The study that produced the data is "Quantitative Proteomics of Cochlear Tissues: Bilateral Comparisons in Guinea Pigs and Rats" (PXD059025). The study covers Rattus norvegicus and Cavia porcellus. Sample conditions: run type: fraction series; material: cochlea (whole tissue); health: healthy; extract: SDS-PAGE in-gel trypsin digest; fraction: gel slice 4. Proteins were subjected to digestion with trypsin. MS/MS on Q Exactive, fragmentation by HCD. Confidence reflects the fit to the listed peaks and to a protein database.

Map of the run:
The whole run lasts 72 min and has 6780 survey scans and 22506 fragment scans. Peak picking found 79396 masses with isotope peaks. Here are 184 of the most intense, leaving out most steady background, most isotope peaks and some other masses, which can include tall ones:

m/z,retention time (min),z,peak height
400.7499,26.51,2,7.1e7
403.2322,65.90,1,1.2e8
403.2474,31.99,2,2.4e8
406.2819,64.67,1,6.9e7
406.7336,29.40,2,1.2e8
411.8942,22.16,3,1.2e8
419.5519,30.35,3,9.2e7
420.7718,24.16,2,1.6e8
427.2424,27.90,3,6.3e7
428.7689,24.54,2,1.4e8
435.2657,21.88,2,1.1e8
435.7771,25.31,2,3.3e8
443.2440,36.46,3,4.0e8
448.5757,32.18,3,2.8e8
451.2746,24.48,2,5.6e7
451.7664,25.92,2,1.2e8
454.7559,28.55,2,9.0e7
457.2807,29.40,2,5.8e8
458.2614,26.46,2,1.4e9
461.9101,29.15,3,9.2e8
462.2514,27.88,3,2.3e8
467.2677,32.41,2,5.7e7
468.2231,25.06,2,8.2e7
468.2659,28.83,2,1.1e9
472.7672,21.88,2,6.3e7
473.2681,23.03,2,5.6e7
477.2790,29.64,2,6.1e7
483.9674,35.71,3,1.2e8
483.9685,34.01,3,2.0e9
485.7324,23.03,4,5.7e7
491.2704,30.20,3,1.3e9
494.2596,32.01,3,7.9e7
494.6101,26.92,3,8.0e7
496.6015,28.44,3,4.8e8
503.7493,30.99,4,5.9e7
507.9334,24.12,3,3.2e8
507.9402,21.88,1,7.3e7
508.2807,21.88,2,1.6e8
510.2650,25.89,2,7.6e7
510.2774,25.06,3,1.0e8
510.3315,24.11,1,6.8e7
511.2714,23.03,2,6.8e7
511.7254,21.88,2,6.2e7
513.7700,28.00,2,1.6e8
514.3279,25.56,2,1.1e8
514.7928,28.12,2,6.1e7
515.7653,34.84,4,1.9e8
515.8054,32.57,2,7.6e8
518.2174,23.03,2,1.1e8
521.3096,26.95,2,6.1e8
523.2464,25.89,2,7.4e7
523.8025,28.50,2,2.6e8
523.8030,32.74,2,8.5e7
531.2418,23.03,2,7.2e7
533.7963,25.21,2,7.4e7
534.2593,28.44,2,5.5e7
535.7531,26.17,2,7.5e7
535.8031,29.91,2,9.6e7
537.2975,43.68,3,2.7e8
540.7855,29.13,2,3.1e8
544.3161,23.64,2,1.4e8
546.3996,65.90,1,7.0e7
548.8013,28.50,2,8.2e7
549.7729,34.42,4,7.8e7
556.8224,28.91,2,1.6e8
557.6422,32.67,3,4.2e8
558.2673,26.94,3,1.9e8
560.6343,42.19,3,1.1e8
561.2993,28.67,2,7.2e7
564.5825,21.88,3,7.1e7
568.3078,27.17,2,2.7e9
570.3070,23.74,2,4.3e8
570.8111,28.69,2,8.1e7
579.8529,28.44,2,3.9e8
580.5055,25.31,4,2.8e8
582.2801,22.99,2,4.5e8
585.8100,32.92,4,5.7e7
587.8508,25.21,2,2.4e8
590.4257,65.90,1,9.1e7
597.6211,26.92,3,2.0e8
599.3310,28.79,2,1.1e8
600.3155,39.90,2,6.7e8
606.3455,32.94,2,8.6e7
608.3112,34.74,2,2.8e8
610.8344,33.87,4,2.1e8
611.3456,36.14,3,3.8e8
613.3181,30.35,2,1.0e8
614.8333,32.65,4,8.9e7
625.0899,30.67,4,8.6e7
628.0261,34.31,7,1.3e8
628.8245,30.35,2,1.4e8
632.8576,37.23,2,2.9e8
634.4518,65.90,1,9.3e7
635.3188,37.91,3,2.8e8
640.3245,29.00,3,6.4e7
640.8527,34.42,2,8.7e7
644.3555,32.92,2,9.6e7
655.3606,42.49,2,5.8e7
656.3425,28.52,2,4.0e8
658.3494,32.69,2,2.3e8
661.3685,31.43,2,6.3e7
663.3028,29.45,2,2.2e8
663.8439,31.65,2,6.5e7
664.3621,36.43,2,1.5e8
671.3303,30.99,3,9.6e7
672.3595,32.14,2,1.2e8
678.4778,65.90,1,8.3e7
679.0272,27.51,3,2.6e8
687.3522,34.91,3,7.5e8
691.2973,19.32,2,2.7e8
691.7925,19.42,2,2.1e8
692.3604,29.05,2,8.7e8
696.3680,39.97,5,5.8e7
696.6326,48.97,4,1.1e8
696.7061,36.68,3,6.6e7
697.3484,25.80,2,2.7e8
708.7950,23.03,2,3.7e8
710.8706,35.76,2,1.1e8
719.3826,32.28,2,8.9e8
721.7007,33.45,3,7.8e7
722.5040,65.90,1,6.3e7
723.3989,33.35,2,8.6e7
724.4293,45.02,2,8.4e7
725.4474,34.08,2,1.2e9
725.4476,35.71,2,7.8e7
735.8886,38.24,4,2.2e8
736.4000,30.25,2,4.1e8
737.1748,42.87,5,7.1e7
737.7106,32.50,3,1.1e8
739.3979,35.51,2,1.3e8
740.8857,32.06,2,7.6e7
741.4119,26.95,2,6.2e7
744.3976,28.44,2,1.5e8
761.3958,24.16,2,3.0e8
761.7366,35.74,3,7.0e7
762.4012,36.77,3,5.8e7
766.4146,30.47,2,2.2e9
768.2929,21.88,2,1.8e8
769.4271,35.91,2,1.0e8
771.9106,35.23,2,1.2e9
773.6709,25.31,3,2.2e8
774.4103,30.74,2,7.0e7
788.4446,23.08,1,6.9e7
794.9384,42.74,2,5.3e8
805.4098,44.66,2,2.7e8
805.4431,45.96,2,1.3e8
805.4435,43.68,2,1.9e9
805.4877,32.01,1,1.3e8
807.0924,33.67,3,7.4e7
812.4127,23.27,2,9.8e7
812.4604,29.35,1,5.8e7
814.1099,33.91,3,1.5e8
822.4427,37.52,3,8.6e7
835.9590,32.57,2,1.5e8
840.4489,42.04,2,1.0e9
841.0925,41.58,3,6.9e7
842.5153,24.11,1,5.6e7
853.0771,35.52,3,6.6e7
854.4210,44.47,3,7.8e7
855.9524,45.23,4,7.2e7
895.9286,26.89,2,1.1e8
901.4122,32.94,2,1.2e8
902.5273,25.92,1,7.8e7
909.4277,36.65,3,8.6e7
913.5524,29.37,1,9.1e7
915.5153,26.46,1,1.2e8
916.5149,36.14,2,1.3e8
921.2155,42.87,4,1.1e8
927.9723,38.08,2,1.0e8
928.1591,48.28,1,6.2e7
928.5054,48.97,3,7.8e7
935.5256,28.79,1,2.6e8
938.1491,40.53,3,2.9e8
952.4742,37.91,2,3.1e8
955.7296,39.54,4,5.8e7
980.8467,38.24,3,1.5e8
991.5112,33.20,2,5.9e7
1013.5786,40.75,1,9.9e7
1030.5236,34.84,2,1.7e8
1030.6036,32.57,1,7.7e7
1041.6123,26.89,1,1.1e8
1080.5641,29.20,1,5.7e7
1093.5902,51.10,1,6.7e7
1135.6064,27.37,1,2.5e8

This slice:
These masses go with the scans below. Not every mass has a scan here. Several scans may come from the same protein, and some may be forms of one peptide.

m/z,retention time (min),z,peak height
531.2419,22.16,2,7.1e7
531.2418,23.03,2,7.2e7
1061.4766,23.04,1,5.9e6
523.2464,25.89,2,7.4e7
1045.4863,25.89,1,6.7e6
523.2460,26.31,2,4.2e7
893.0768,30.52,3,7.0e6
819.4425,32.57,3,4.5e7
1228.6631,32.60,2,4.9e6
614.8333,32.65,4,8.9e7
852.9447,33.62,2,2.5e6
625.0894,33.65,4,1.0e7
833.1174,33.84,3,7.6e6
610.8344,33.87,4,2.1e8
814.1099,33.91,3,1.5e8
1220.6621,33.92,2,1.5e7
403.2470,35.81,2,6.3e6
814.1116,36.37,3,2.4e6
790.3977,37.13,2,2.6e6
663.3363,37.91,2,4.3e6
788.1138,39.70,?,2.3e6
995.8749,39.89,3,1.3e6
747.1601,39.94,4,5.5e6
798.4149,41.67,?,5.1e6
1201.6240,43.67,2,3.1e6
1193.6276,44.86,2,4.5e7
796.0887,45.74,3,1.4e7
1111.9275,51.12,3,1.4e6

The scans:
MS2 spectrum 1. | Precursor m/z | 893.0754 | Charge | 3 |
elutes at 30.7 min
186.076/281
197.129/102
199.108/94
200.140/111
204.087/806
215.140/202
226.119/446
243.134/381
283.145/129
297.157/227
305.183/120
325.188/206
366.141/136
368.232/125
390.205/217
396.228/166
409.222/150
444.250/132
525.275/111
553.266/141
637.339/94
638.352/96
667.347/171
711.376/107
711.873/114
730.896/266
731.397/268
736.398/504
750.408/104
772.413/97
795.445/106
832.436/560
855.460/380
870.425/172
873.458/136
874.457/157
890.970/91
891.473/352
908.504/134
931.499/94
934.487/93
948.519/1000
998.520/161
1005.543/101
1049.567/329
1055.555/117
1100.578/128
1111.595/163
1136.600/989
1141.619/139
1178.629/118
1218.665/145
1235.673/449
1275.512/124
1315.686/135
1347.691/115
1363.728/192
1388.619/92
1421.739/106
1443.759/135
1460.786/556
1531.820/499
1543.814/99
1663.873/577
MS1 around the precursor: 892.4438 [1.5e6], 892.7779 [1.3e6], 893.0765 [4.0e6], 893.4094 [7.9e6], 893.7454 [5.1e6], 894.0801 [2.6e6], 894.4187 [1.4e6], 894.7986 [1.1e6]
Ion assignments: y3 = 305.183 | y6 = 667.347 | y7 = 795.445 | y10 = 1218.665 | y11 = 1347.691 | b2 = 243.134 | b3 = 390.205 | b4 = 553.266 | b7 = 908.504 | b8 = 1055.555 | y2-H2O = 200.140 | b7-NH3 = 891.473 | a2 = 215.140 | a4 = 525.275 | HexNAc-H2O oxonium = 186.076 | HexNAc oxonium = 204.087 | HexHexNAc oxonium = 366.141 | Y0++ = 730.896 | Y1++ = 832.436 | Y0 = 1460.786 | Y1 = 1663.873 | Y0++ isotope = 731.397
ID: IEFYLKN[+1216.4229]FTSAK - 0.90

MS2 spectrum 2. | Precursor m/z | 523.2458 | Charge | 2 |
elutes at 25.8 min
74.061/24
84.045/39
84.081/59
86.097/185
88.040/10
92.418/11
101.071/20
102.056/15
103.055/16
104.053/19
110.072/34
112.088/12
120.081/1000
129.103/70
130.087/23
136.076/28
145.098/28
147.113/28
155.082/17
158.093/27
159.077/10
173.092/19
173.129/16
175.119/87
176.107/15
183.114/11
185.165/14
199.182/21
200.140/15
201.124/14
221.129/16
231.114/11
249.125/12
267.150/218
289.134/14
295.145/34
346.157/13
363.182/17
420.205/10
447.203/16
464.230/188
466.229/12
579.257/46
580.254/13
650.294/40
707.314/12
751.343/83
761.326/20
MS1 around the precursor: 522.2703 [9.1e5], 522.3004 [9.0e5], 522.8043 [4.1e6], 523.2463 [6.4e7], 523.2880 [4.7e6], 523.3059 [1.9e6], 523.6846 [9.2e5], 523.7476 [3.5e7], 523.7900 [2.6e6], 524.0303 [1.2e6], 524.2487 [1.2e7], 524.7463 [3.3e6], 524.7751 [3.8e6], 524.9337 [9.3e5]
Ion assignments: y1 = 175.119 | y3 = 363.182 | y4 = 464.230 | y5 = 579.257 | y6 = 650.294 | y7 = 751.343 | b2 = 295.145 | y1-NH3 = 158.093 | y2-NH3 = 289.134 | y3-NH3 = 346.157 | y4-NH3 = 447.203 | a2 = 267.150 | int TA-CO = 145.098 | int TA-H2O = 155.082 | int TG = 159.077 | int TA = 173.092 | int FT-CO = 221.129 | int FT-H2O = 231.114 | int FT = 249.125 | imm(T) = 74.061 | imm(D) = 88.040 | imm(M) = 104.053 | imm(R-NH3) = 112.088 | imm(F) = 120.081
ID: FFTADTGMR - 0.99

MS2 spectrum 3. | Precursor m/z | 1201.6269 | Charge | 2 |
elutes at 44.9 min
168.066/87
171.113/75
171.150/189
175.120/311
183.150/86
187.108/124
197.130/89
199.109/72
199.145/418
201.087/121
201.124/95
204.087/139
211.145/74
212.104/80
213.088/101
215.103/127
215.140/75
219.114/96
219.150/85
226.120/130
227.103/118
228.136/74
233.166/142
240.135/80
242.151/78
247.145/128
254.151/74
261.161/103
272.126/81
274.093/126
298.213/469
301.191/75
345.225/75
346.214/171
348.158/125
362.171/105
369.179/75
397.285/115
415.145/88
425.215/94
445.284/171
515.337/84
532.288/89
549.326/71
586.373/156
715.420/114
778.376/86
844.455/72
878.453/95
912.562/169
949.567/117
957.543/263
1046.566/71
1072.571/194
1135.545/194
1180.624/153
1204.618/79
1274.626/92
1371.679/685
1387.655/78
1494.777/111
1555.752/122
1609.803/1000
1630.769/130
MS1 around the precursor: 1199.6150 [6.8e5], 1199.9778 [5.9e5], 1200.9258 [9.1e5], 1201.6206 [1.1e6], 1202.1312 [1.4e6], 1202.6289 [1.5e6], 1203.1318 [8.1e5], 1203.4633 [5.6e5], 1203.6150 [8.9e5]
Ion assignments: y1 = 175.120 | y3 = 345.225 | y5 = 515.337 | y6 = 586.373 | y7 = 715.420 | y8 = 844.455 | y9 = 957.543 | y10 = 1072.571 | y12 = 1274.626 | y13 = 1371.679 | y15 = 1630.769 | b2 = 199.145 | b3 = 298.213 | b4 = 397.285 | y14-H2O = 1555.752 | y14-H2O++ = 778.376 | a2 = 171.150 | int AGI = 242.151 | int VVF = 346.214 | int PSDD = 415.145 | int VVVF = 445.284
ID: VVVVFIDGW[+15.9949]PSDDIEEAGIVAR - 0.70

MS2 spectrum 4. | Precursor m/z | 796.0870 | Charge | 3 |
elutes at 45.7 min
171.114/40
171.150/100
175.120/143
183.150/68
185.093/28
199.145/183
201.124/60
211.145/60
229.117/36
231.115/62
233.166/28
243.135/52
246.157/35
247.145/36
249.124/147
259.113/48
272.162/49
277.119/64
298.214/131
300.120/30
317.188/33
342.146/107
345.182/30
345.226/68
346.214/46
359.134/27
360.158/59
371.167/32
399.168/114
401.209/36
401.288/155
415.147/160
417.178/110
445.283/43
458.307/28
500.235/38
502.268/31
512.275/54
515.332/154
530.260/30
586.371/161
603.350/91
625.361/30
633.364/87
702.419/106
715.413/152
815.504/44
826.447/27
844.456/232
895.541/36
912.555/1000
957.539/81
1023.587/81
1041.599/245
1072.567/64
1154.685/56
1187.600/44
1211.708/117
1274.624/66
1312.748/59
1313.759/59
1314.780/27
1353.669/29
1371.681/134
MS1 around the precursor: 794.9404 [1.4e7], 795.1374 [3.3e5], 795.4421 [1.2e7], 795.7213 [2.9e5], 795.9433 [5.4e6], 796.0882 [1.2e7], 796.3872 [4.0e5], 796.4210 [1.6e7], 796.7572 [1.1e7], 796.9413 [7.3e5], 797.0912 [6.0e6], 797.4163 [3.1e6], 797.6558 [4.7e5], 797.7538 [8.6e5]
Ion assignments: y1 = 175.120 | y2 = 246.157 | y3 = 345.226 | y4 = 458.307 | y5 = 515.332 | y6 = 586.371 | y7 = 715.413 | y8 = 844.456 | y9 = 957.539 | y10 = 1072.567 | y11 = 1187.600 | y12 = 1274.624 | y13 = 1371.681 | b2 = 199.145 | b3 = 298.214 | y8-H2O = 826.447 | y13-H2O = 1353.669 | a2 = 171.150 | int PSD = 300.120 | int VVF = 346.214 | int DGW = 359.134 | int PSDD = 415.147 | int VVVF = 445.283
ID: VVVVFIDGWPSDDIEEAGIVAR - 0.99
Looks chimeric with: EFTGLEPIVSDIIR, charge 2, m/z 794.94; its peaks: b2 = 277.119 | y3 = 401.288 | y5 = 603.350 | y6 = 702.419 | y7 = 815.504 | y8 = 912.555 | y9 = 1041.599 | y10 = 1154.685 | y11 = 1211.708 | y12 = 1312.748

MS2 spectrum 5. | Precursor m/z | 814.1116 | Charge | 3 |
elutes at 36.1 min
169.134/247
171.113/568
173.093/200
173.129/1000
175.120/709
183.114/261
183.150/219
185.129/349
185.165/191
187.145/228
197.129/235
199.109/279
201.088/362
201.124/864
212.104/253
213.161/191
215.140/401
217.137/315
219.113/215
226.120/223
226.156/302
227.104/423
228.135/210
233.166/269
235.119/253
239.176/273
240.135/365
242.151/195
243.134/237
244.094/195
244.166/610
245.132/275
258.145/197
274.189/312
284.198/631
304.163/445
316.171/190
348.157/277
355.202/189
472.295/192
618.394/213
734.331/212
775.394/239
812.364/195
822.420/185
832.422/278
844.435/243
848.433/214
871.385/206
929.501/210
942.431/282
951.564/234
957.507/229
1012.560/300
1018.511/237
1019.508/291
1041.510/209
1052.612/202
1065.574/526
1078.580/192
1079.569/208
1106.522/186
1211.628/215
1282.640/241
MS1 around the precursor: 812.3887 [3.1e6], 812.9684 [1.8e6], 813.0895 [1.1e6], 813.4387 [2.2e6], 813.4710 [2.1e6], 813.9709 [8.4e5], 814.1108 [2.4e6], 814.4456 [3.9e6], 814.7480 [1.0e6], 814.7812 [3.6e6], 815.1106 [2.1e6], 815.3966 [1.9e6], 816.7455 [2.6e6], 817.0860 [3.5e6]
Ion assignments: y2 = 244.166 | y10 = 1065.574 | b2 = 171.113 | b3 = 284.198 | y2-H2O = 226.156 | b20-NH3++ = 957.507
ID: VALMLGIGTEGPHVGLVQASEHPK - 0.60

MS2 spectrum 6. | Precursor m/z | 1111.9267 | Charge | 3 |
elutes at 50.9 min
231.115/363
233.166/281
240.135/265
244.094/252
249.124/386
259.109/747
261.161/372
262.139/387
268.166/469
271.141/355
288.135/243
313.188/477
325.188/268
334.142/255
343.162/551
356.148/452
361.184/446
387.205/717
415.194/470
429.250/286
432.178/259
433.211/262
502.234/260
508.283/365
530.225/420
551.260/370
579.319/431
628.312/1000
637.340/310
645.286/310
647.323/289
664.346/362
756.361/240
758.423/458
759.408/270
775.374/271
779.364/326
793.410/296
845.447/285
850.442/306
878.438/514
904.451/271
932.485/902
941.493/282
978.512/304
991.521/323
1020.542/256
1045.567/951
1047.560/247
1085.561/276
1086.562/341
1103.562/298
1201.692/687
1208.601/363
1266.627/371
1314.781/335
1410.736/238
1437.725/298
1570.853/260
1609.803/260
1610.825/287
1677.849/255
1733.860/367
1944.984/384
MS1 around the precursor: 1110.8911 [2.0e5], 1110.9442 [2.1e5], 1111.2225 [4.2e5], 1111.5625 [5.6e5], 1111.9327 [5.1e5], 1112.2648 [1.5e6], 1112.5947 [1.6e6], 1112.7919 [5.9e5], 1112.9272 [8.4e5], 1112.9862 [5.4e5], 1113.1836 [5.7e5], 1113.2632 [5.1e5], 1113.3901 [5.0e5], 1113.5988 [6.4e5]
Ion assignments: y2 = 262.139 | y4 = 508.283 | y5 = 579.319 | y7 = 793.410 | y9 = 1020.542 | y11 = 1208.601 | y15 = 1733.860 | b3 = 334.142 | b4 = 433.211 | y8-NH3 = 904.451 | b2-H2O = 259.109 | b4-H2O = 415.194 | b5-NH3 = 530.225 | b6-H2O = 628.312 | b7-H2O = 775.374 | a2 = 249.124 | int GVN = 271.141 | int VNV = 313.188 | int VQD = 343.162
ID: EFGVNVFIVSVAKPIPE[+57.0215]ELGMVQDVAFVDK - 0.20; EFGVNVFIVSVAKPIPEE[+57.0215]LGMVQDVAFVDK - 0.20
The peaks do not settle the modification site.

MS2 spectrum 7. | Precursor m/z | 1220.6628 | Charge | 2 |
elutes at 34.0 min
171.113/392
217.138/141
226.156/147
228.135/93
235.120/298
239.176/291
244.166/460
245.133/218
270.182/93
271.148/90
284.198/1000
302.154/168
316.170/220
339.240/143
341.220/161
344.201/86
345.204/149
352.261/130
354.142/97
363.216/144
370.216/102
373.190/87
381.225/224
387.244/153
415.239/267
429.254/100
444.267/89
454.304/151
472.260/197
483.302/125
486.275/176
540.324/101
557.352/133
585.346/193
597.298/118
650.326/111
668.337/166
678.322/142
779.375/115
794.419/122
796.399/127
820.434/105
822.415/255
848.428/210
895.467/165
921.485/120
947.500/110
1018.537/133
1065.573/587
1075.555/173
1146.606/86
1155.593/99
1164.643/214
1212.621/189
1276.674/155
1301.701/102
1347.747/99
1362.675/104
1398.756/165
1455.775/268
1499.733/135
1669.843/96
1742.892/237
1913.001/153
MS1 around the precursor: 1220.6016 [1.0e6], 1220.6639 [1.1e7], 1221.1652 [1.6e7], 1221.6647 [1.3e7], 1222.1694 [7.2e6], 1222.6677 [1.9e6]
Ion assignments: y2 = 244.166 | y3 = 381.225 | y5 = 597.298 | y6 = 668.337 | y7 = 796.399 | y8 = 895.467 | y10 = 1065.573 | y11 = 1164.643 | y12 = 1301.701 | y13 = 1398.756 | y14 = 1455.775 | y17 = 1742.892 | y19 = 1913.001 | b2 = 171.113 | b3 = 284.198 | b4 = 415.239 | b6 = 585.346 | b13 = 1276.674 | y2-H2O = 226.156 | y3-H2O = 363.216 | y6-H2O = 650.326 | y7-NH3 = 779.375 | a4 = 387.244 | a6 = 557.352 | int LM-CO = 217.138 | int VQ = 228.135 | int PH = 235.120 | int LM = 245.133 | int VGL = 270.182 | int MLG = 302.154 | int ALM = 316.170 | int LVQ = 341.220 | int SEH = 354.142 | int ALML = 429.254
ID: VALMLGIGTEGPHVGLVQASEHPK - 0.99

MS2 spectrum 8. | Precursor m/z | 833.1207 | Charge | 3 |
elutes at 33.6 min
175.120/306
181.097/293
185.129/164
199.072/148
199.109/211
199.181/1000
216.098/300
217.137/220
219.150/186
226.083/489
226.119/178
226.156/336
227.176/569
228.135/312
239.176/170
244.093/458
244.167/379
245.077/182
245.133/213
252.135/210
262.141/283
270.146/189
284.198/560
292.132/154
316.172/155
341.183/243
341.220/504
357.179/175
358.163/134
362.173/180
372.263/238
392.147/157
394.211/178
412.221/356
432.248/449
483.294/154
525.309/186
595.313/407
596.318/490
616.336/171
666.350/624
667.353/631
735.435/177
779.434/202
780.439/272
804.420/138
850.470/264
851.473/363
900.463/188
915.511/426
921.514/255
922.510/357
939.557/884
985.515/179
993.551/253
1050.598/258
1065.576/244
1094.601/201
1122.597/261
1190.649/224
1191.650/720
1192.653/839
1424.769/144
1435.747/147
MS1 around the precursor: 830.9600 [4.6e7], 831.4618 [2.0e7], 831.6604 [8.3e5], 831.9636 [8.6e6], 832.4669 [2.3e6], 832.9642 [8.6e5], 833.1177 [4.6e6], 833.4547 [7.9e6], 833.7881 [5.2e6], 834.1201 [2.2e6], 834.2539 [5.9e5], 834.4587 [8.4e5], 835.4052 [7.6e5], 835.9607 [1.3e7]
Ion assignments: y2 = 244.167 | y9 = 1065.576 | y10 = 1122.597 | y17++ = 900.463 | y19++ = 985.515 | b3 = 284.198 | b19++ = 922.510 | y2-H2O = 226.156 | y23-H2O++ = 1190.649
ID: VALMLGIGTEGPHVGLVQASEH[+57.0215]PK - 0.20; VALMLGIGTEGPH[+57.0215]VGLVQASEHPK - 0.10; VALMLGIGTEGPHVGLVQASE[+57.0215]HPK - 0.05
The peaks do not settle the modification site.

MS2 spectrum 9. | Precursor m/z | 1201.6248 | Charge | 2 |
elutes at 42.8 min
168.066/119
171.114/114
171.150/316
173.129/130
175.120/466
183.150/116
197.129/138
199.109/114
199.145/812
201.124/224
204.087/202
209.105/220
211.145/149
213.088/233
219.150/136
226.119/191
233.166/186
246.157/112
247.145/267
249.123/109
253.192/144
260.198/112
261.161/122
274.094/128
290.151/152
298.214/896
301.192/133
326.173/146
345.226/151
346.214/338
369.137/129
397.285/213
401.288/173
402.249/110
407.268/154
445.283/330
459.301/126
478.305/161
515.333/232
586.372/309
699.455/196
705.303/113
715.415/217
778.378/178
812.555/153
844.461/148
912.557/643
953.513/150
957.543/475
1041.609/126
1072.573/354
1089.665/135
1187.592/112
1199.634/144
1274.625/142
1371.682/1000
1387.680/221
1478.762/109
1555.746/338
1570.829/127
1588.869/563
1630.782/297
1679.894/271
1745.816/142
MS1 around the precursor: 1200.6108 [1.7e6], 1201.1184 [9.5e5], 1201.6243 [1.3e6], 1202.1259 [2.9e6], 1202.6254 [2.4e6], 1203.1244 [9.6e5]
Against scan 4, this peptide measures about 16.00 Da heavier. Recurring here: that scan's y6, y7, y8, y9, y10, y11, y12 and y13.
Ion assignments: y1 = 175.120 | y2 = 246.157 | y3 = 345.226 | y5 = 515.333 | y6 = 586.372 | y7 = 715.415 | y8 = 844.461 | y9 = 957.543 | y10 = 1072.573 | y11 = 1187.592 | y12 = 1274.625 | y13 = 1371.682 | y15 = 1630.782 | y16 = 1745.816 | b2 = 199.145 | b3 = 298.214 | b4 = 397.285 | y14-H2O = 1555.746 | y14-H2O++ = 778.378 | a2 = 171.150 | int GI = 171.114 | int VF-CO = 219.150 | int FI-CO = 233.166 | int VF = 247.145 | int FI = 261.161 | int VVF = 346.214 | int VVVF = 445.283 | int VVFI = 459.301
ID: VVVVFIDGW[+15.9949]PSDDIEEAGIVAR - 0.55; VVVVFIDGWP[+15.9949]SDDIEEAGIVAR - 0.20
The peaks do not settle the modification site.

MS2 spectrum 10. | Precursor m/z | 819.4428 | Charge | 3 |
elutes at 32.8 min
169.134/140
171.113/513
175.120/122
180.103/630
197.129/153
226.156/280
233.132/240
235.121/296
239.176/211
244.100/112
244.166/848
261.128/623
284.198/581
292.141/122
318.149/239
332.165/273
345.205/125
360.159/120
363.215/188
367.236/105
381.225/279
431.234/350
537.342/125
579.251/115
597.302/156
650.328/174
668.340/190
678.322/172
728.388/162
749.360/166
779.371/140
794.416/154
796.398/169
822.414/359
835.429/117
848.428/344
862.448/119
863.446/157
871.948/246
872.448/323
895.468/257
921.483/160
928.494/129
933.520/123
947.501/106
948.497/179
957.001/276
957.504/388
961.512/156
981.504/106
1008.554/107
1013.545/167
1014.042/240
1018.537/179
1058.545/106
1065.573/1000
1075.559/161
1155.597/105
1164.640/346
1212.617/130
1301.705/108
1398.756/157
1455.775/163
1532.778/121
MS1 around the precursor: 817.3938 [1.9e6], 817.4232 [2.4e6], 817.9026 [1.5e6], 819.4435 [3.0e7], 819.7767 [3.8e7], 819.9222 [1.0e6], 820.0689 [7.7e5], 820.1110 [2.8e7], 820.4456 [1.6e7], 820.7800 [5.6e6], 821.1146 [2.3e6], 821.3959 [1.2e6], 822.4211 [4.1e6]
Against scan 7, this peptide measures about 16.00 Da heavier. The peaks in common include scan 7's y6, y7, y8, y10, y11, y12, y13 and y14. Shifted by that mass: that scan's b4 to 431.234.
Ion assignments: y2 = 244.166 | y3 = 381.225 | y5 = 597.302 | y6 = 668.340 | y7 = 796.398 | y8 = 895.468 | y9 = 1008.554 | y10 = 1065.573 | y11 = 1164.640 | y12 = 1301.705 | y13 = 1398.756 | y14 = 1455.775 | y14++ = 728.388 | y17++ = 871.948 | y18++ = 928.494 | y19++ = 957.001 | y20++ = 1013.545 | b2 = 171.113 | b3 = 284.198 | b4 = 431.234 | y2-H2O = 226.156 | y3-H2O = 363.215 | y6-H2O = 650.328 | y7-NH3 = 779.371 | y19-NH3++ = 948.497 | b4-CH4SO = 367.236 | b6-CH4SO = 537.342 | int LM[+15.9949]-CO = 233.132 | int PH = 235.121 | int LM[+15.9949] = 261.128 | int GPH = 292.141 | int M[+15.9949]LG = 318.149 | int ALM[+15.9949] = 332.165 | y17++ isotope = 872.448 | y19++ isotope = 957.504 | y20++ isotope = 1014.042
ID: VALM[+15.9949]LGIGTEGPHVGLVQASEHPK - 0.99

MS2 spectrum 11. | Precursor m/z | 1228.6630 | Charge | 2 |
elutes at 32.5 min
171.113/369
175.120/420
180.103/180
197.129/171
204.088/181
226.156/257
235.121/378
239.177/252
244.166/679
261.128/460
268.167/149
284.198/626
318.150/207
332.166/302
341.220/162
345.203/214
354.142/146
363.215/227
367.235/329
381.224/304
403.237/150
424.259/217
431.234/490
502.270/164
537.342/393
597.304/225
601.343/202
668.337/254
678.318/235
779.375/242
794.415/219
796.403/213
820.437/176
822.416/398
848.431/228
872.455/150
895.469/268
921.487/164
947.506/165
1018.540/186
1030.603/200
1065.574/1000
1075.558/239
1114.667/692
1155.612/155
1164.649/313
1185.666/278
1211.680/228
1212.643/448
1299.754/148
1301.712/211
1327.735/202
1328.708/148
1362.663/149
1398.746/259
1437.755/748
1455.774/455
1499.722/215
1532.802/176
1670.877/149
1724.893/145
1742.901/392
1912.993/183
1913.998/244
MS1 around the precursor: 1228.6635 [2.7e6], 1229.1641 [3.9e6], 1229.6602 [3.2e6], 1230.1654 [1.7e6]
Same neutral mass as scan 10, at another charge and at about the same time. The peaks in common include that scan's y6, y7, y8, y10, y11, y12, y13 and y14.
Ion assignments: y2 = 244.166 | y3 = 381.224 | y5 = 597.304 | y6 = 668.337 | y7 = 796.403 | y8 = 895.469 | y10 = 1065.574 | y11 = 1164.649 | y12 = 1301.712 | y13 = 1398.746 | y14 = 1455.774 | y17 = 1742.901 | y19 = 1912.993 | b2 = 171.113 | b3 = 284.198 | b4 = 431.234 | b6 = 601.343 | b12 = 1155.612 | y2-H2O = 226.156 | y3-H2O = 363.215 | y7-NH3 = 779.375 | y14-H2O = 1437.755 | y17-H2O = 1724.893 | b4-CH4SO = 367.235 | b6-CH4SO = 537.342 | b14-CH4SO = 1327.735 | b19-H2O++ = 921.487 | a4 = 403.237 | int PH = 235.121 | int LM[+15.9949] = 261.128 | int M[+15.9949]LG = 318.150 | int ALM[+15.9949] = 332.166 | int LVQ = 341.220 | int SEH = 354.142 | y19 isotope = 1913.998
ID: VALM[+15.9949]LGIGTEGPHVGLVQASEHPK - 0.99

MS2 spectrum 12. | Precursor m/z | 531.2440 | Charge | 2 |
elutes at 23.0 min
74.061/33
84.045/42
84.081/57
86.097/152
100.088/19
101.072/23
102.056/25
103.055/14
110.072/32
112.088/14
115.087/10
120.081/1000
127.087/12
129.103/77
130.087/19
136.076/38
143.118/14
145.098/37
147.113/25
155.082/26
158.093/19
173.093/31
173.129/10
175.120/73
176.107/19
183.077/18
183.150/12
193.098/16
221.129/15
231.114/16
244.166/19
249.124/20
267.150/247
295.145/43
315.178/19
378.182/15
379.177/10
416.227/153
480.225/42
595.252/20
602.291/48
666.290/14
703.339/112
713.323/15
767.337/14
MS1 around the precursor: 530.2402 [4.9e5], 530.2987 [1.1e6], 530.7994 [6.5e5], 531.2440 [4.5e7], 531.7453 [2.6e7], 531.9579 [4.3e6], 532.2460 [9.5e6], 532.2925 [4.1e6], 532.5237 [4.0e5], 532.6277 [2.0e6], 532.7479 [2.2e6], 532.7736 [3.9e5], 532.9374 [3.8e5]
Against scan 2, the neutral mass is about 16.00 Da heavier. The peaks in common include that scan's b2 and y1. Shifted by that mass: that scan's y3 to 379.177, y4 to 480.225, y5 to 595.252, y6 to 666.290, y7 to 767.337.
Ion assignments: y1 = 175.120 | y3 = 379.177 | y4 = 480.225 | y5 = 595.252 | y6 = 666.290 | y7 = 767.337 | b2 = 295.145 | y1-NH3 = 158.093 | y3-CH4SO = 315.178 | y4-CH4SO = 416.227 | y6-CH4SO = 602.291 | y7-CH4SO = 703.339 | b3-H2O = 378.182 | a2 = 267.150 | int TA-CO = 145.098 | int TA-H2O = 155.082 | int TA = 173.093 | int FT-CO = 221.129 | int FT-H2O = 231.114 | int FT = 249.124 | imm(T) = 74.061 | imm(R-NH3) = 112.088 | imm(F) = 120.081
ID: FFTADTGM[+15.9949]R - 0.99

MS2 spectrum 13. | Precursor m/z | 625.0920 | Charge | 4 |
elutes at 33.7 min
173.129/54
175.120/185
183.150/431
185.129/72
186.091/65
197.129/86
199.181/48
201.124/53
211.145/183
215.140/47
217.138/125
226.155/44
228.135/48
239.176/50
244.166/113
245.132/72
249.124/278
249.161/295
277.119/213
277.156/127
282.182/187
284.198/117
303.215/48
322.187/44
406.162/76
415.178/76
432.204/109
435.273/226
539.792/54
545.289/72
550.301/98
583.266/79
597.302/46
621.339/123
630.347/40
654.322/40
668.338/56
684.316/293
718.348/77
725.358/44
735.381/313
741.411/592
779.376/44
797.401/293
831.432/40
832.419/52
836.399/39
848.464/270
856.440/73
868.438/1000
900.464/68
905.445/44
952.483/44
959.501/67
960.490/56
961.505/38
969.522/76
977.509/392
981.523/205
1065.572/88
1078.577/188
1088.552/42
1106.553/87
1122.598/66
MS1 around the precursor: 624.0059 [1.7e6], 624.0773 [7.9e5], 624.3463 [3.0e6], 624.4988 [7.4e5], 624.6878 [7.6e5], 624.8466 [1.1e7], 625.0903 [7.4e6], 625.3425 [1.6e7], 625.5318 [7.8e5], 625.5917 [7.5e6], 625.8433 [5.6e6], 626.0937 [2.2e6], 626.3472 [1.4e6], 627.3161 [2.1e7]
Ion assignments: y2 = 244.166 | y5 = 654.322 | y6 = 725.358 | y8 = 952.483 | y9 = 1065.572 | y10 = 1122.598 | y17++ = 900.464 | b3 = 284.198 | y2-H2O = 226.155 | y7-NH3 = 836.399
ID: VALMLGIGTEGPHVGLVQASEH[+57.0215]PK - 0.25; VALMLGIGTEGPHVGLVQASE[+57.0215]HPK - 0.10
The peaks do not settle the modification site.

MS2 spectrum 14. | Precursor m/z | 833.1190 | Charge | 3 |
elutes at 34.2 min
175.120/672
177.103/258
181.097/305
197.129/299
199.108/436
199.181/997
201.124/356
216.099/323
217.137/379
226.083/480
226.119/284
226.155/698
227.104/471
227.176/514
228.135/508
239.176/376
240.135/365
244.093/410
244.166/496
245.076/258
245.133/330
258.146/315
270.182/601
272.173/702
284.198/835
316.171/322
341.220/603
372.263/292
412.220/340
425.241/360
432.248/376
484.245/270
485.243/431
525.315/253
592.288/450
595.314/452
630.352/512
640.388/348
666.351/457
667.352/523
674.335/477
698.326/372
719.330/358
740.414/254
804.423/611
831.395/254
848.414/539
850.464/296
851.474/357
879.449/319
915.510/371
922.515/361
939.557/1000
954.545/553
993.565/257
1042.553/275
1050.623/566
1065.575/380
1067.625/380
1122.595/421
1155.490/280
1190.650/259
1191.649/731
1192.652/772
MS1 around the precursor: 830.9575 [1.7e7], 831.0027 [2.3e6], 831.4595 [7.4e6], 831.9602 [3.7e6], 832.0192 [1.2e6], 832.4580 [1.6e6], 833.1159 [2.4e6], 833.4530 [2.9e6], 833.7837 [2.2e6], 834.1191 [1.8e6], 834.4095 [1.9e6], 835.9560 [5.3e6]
Ion assignments: -
ID: unknown

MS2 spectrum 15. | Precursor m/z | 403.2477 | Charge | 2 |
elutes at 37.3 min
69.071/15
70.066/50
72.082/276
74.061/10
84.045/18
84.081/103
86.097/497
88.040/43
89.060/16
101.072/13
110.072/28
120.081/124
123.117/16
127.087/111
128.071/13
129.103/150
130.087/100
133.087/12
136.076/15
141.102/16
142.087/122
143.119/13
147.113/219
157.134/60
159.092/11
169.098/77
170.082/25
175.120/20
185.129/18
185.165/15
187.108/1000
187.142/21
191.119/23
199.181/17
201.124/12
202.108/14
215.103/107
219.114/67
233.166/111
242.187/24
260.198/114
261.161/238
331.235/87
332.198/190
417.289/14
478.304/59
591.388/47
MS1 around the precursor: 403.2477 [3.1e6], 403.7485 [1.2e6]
Ion assignments: y1 = 147.113 | y2 = 260.198 | y3 = 331.235 | y4 = 478.304 | y5 = 591.388 | b2 = 215.103 | y1-H2O = 129.103 | y1-NH3 = 130.087 | y2-H2O = 242.187 | a1 = 88.040 | a2 = 187.108 | int AI-CO = 157.134 | int AI = 185.129 | int FA-CO = 191.119 | int FA = 219.114 | int LF-CO = 233.166 | int LF = 261.161 | int LFA = 332.198 | imm(V) = 72.082 | imm(K-NH3) = 84.081 | imm(L/I) = 86.097 | imm(F) = 120.081
ID: DVLFAIK - 0.99

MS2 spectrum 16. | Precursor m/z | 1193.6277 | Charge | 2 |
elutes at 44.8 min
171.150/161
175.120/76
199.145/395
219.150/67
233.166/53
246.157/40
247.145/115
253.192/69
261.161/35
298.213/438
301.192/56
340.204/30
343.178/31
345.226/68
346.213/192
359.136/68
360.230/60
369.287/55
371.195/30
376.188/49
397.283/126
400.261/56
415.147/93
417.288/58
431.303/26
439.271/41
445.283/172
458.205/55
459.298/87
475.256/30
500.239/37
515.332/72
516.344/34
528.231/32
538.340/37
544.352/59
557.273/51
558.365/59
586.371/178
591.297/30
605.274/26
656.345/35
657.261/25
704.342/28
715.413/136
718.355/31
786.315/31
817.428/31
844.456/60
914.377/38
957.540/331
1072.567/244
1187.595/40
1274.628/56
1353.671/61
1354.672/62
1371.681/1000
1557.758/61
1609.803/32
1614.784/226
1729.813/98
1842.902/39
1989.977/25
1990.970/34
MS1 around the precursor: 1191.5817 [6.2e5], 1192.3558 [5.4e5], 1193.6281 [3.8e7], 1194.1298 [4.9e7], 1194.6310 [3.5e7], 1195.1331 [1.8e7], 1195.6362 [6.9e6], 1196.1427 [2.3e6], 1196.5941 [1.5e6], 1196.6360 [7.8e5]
Same neutral mass as scan 4, in a different charge state. The peaks in common include scan 4's y6, y7, y8, y9, y10, y11, y12 and y13.
Ion assignments: y1 = 175.120 | y2 = 246.157 | y3 = 345.226 | y5 = 515.332 | y6 = 586.371 | y7 = 715.413 | y8 = 844.456 | y9 = 957.540 | y10 = 1072.567 | y11 = 1187.595 | y12 = 1274.628 | y13 = 1371.681 | y14 = 1557.758 | y15 = 1614.784 | y16 = 1729.813 | y17 = 1842.902 | y18 = 1989.977 | b2 = 199.145 | b3 = 298.213 | b4 = 397.283 | b5 = 544.352 | y13-H2O = 1353.671 | a2 = 171.150 | a4 = 369.287 | int VF-CO = 219.150 | int FI-CO = 233.166 | int VF = 247.145 | int FI = 261.161 | int VVF = 346.213 | int DGW = 359.136 | int VFI = 360.230 | int EAGI = 371.195 | int FID = 376.188 | int PSDD = 415.147 | int VVVF = 445.283 | int VVFI = 459.298 | int VFID = 475.256 | int PSDDI = 528.231 | y13-H2O isotope = 1354.672 | y18 isotope = 1990.970
ID: VVVVFIDGWPSDDIEEAGIVAR - 0.99

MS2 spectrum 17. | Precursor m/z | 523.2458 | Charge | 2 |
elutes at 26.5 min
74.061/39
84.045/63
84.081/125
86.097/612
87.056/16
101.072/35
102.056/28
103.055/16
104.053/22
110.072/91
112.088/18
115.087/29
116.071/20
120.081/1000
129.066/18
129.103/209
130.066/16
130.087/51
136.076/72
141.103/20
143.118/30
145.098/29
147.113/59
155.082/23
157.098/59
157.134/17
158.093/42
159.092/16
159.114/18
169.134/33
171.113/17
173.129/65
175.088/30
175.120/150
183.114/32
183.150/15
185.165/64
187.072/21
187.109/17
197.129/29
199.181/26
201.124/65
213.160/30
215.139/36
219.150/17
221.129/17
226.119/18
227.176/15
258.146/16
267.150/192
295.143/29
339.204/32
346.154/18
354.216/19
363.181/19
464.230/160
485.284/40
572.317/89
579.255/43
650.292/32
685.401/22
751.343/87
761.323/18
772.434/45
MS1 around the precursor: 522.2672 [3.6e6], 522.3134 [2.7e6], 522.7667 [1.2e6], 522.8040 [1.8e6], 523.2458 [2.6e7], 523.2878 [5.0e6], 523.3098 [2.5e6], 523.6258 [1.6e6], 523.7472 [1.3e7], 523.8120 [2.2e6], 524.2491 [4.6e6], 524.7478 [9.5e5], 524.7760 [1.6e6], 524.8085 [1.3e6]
The same precursor as scan 2. Recurring here: scan 2's b2, y1, y3, y4, y5, y6 and y7.
Ion assignments: y1 = 175.120 | y3 = 363.181 | y4 = 464.230 | y5 = 579.255 | y6 = 650.292 | y7 = 751.343 | b2 = 295.143 | y1-NH3 = 158.093 | y3-NH3 = 346.154 | a2 = 267.150 | int AD = 187.072 | imm(T) = 74.061 | imm(M) = 104.053 | imm(R-NH3) = 112.088 | imm(F) = 120.081
ID: FFTADTGMR - 0.99

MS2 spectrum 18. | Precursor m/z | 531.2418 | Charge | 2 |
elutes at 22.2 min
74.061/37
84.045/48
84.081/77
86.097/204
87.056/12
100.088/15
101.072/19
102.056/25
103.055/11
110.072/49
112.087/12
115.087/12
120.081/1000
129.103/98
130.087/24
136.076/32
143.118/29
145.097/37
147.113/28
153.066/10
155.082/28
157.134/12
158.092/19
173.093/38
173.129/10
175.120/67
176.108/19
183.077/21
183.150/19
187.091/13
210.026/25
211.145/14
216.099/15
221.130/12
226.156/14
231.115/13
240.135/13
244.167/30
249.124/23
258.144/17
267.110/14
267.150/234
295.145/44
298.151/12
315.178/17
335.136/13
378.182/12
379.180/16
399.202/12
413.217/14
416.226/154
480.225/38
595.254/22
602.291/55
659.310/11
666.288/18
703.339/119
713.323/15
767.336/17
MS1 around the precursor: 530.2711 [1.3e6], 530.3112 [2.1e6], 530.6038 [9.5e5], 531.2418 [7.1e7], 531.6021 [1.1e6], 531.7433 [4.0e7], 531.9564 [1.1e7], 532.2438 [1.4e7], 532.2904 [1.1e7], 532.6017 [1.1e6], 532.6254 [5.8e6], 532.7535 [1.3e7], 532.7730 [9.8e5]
Same precursor as scan 12. Recurring here: that scan's b2, y1, y3, y4, y5, y6 and y7.
Ion assignments: y1 = 175.120 | y3 = 379.180 | y4 = 480.225 | y5 = 595.254 | y6 = 666.288 | y7 = 767.336 | b2 = 295.145 | y1-NH3 = 158.092 | y3-CH4SO = 315.178 | y4-CH4SO = 416.226 | y6-CH4SO = 602.291 | y7-CH4SO = 703.339 | b3-H2O = 378.182 | a2 = 267.150 | int TA-CO = 145.097 | int TA-H2O = 155.082 | int TA = 173.093 | int FT-CO = 221.130 | int FT-H2O = 231.115 | int FT = 249.124 | imm(T) = 74.061 | imm(R-NH3) = 112.087 | imm(F) = 120.081
ID: FFTADTGM[+15.9949]R - 0.99

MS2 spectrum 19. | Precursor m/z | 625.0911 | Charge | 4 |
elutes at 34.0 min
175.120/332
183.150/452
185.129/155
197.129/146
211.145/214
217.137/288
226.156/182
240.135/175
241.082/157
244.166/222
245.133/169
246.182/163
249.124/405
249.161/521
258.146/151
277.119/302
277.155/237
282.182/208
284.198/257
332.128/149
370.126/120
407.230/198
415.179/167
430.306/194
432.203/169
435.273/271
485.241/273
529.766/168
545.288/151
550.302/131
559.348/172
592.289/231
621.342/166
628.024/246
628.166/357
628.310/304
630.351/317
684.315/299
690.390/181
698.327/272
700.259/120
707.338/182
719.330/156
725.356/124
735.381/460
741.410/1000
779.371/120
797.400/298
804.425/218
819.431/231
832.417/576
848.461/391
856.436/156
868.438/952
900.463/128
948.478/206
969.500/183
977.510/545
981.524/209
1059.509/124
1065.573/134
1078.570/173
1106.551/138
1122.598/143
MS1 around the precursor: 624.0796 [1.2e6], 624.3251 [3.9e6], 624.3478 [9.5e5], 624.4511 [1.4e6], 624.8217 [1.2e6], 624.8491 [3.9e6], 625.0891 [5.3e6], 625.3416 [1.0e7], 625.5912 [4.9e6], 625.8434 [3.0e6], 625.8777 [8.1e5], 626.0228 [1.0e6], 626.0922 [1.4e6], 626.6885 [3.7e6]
Ion assignments: y2 = 244.166 | y10 = 1065.573 | y17++ = 900.463 | b3 = 284.198 | y2-H2O = 226.156 | y7-NH3 = 779.371 | y18-NH3++ = 948.478
ID: VALMLGIGTEGPH[+57.0215]VGLVQASEHPK - 0.15; VALMLGIGTEGPHVGLVQASEH[+57.0215]PK - 0.15; VALMLGIGTE[+57.0215]GPHVGLVQASEHPK - 0.05
The peaks do not settle the modification site.

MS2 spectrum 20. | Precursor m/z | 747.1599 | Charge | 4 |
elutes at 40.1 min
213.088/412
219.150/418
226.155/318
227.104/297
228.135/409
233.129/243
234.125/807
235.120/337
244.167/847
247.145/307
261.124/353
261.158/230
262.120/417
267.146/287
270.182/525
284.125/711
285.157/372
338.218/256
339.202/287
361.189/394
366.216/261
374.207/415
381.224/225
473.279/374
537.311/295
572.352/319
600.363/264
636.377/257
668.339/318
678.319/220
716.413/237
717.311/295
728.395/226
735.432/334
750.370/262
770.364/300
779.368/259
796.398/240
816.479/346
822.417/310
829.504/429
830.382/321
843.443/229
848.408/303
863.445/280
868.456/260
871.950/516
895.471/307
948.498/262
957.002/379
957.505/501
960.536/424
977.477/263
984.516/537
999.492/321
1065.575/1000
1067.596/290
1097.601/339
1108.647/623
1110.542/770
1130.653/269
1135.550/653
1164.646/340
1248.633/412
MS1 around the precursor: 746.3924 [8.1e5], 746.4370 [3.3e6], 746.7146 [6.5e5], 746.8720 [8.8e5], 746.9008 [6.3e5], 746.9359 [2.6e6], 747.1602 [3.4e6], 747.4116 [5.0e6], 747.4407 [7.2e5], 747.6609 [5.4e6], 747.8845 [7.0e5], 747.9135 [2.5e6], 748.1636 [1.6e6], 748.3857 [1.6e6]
Compared with scan 7, the neutral mass is about 545.30 Da heavier. The peaks in common include scan 7's y2, y3, y6, y7, y8, y10 and y11. Shifted by that mass: scan 7's b2 to 716.413 (b7 here), b3 to 829.504 (b8 here), b4 to 960.536 (b9 here), b6 to 1130.653 (b11 here).
Ion assignments: y2 = 244.167 | y3 = 381.224 | y6 = 668.339 | y7 = 796.398 | y8 = 895.471 | y10 = 1065.575 | y11 = 1164.646 | y14++ = 728.395 | y16++ = 843.443 | y17++ = 871.950 | y19++ = 957.002 | b2 = 262.120 | b3 = 361.189 | b7 = 716.413 | b8 = 829.504 | b9 = 960.536 | b10++ = 537.311 | b11 = 1130.653 | y2-H2O = 226.155 | y7-NH3 = 779.368 | y17-NH3++ = 863.445 | y19-NH3++ = 948.498 | a2 = 234.125 | int GIG = 228.135 | int VGL = 270.182 | int EGP = 284.125 | y19++ isotope = 957.505
ID: NFVGKVALMLGIGTEGPHVGLVQASEHPK - 0.99

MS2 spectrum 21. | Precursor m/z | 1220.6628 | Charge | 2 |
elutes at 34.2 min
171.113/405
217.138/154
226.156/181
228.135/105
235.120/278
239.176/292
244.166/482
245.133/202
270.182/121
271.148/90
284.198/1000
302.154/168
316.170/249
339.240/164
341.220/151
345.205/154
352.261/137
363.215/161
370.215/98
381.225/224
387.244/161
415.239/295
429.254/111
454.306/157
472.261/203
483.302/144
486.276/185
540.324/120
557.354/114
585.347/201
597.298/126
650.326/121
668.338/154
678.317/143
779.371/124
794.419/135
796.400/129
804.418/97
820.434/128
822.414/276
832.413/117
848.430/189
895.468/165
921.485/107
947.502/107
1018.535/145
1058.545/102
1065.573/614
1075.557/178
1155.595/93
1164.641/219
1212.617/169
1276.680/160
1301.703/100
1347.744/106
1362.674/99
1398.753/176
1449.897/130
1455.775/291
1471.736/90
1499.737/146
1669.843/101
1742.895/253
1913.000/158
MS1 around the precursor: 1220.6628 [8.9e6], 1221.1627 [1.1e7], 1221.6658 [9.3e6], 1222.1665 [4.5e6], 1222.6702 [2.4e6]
The same precursor as scan 7 and at about the same time. The peaks in common include that scan's y8, y10, y11, y12, y13, y14, y17 and y19.
Ion assignments: y2 = 244.166 | y3 = 381.225 | y5 = 597.298 | y6 = 668.338 | y7 = 796.400 | y8 = 895.468 | y10 = 1065.573 | y11 = 1164.641 | y12 = 1301.703 | y13 = 1398.753 | y14 = 1455.775 | y17 = 1742.895 | y19 = 1913.000 | b2 = 171.113 | b3 = 284.198 | b4 = 415.239 | b6 = 585.347 | b13 = 1276.680 | y2-H2O = 226.156 | y3-H2O = 363.215 | y6-H2O = 650.326 | y7-NH3 = 779.371 | a4 = 387.244 | a6 = 557.354 | int LM-CO = 217.138 | int VQ = 228.135 | int PH = 235.120 | int LM = 245.133 | int VGL = 270.182 | int MLG = 302.154 | int ALM = 316.170 | int LVQ = 341.220 | int ALML = 429.254
ID: VALMLGIGTEGPHVGLVQASEHPK - 0.99

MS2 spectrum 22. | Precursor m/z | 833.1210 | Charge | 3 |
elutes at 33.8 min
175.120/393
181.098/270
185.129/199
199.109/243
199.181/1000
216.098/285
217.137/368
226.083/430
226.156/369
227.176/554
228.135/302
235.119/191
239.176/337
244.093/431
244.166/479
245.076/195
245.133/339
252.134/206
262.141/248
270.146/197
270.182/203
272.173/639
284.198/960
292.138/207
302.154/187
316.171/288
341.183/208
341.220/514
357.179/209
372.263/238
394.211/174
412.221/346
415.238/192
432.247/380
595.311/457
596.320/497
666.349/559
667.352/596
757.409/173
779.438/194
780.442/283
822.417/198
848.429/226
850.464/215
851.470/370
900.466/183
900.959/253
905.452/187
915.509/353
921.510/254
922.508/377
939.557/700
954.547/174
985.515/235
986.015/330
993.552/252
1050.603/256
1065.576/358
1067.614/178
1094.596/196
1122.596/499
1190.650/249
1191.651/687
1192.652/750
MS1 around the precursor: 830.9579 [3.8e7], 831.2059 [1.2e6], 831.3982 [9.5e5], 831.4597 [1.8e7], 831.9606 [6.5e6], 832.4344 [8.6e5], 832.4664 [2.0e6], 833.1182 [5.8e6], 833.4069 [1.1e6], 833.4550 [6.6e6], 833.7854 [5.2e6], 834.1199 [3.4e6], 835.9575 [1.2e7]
Ion assignments: y2 = 244.166 | y9 = 1065.576 | y10 = 1122.596 | y17++ = 900.466 | y19++ = 985.515 | b3 = 284.198 | b4 = 415.238 | b19++ = 922.508 | y2-H2O = 226.156 | y19++ isotope = 986.015
ID: VALMLGIGTEGPHVGLVQASEH[+57.0215]PK - 0.15; VALMLGIGTEGPH[+57.0215]VGLVQASEHPK - 0.15; VALMLGIGTEGPHVGLVQASE[+57.0215]HPK - 0.05
The peaks do not settle the modification site.

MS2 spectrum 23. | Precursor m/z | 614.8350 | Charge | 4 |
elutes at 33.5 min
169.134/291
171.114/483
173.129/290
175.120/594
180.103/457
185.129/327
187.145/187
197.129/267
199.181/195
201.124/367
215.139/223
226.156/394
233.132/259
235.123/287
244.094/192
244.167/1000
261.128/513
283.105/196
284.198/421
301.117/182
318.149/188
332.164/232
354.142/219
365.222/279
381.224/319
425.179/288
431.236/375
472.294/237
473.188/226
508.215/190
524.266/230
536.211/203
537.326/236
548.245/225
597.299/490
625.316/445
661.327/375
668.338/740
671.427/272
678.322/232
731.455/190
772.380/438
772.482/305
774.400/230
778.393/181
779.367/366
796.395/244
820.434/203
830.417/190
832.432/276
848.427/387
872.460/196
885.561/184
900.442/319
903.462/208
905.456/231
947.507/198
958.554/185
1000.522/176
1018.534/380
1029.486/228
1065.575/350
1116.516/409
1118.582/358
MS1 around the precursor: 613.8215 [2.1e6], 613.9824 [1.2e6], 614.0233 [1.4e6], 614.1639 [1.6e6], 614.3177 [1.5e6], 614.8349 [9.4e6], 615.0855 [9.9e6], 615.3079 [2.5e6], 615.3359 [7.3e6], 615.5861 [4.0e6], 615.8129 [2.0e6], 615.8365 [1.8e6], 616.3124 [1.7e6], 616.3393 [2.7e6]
Same neutral mass as scan 11, in a different charge state. Recurring here: that scan's b3, b4, y2, y3, y5, y6, y7 and y10.
Ion assignments: y2 = 244.167 | y3 = 381.224 | y5 = 597.299 | y6 = 668.338 | y7 = 796.395 | y10 = 1065.575 | b2 = 171.114 | b3 = 284.198 | b4 = 431.236 | y2-H2O = 226.156 | y7-H2O = 778.393 | y7-NH3 = 779.367 | int M[+15.9949]LG = 318.149 | int ALM[+15.9949] = 332.164 | int SEH = 354.142 | int ASEH = 425.179
ID: VALM[+15.9949]LGIGTEGPHVGLVQASEHPK - 0.90

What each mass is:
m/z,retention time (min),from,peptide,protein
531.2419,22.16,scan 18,FFTADTGM[+15.9949]R,COCH
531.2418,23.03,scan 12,FFTADTGM[+15.9949]R,COCH
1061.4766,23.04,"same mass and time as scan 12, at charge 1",FFTADTGM[+15.9949]R,COCH
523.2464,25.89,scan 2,FFTADTGMR,COCH
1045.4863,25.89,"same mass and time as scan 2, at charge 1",FFTADTGMR,COCH
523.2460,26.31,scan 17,FFTADTGMR,COCH
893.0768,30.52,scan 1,IEFYLKN[+1216.4229]FTSAK,COCH
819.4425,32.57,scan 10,VALM[+15.9949]LGIGTEGPHVGLVQASEHPK,COCH
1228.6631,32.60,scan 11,VALM[+15.9949]LGIGTEGPHVGLVQASEHPK,COCH
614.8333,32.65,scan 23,VALM[+15.9949]LGIGTEGPHVGLVQASEHPK,COCH
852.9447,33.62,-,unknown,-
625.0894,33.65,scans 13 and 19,VALMLGIGTEGPHVGLVQASEH[+57.0215]PK (only a guess),"COCH, if the peptide is right"
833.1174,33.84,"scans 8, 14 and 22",VALMLGIGTEGPHVGLVQASEH[+57.0215]PK (only a guess),"COCH, if the peptide is right"
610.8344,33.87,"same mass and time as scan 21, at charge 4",VALMLGIGTEGPHVGLVQASEHPK,COCH
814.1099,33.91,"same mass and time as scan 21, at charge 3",VALMLGIGTEGPHVGLVQASEHPK,COCH
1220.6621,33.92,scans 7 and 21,VALMLGIGTEGPHVGLVQASEHPK,COCH
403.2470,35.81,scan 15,DVLFAIK,COCH
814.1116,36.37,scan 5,VALMLGIGTEGPHVGLVQASEHPK (uncertain),"COCH, if the peptide is right"
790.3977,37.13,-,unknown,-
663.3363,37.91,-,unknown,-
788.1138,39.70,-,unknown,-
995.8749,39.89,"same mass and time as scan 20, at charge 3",NFVGKVALMLGIGTEGPHVGLVQASEHPK,COCH
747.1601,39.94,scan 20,NFVGKVALMLGIGTEGPHVGLVQASEHPK,COCH
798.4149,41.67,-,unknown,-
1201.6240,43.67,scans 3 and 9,VVVVFIDGW[+15.9949]PSDDIEEAGIVAR (uncertain),"COCH, if the peptide is right"
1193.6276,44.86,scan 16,VVVVFIDGWPSDDIEEAGIVAR,COCH
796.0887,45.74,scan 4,VVVVFIDGWPSDDIEEAGIVAR,COCH
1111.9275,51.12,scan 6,EFGVNVFIVSVAKPIPE[+57.0215]ELGMVQDVAFVDK (only a guess),"COCH, if the peptide is right"

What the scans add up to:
- Scans 1, 2, 4, 7, 10, 11, 12, 15, 16, 17, 18, 20, 21 and 23: 6 peptides of Cochlin (COCH, P84552). These scans cover residues 186-233, 255-263 and 269-290 of its 550 residues. Scans 3, 5, 6, 8, 9, 13, 19 and 22 may belong here too.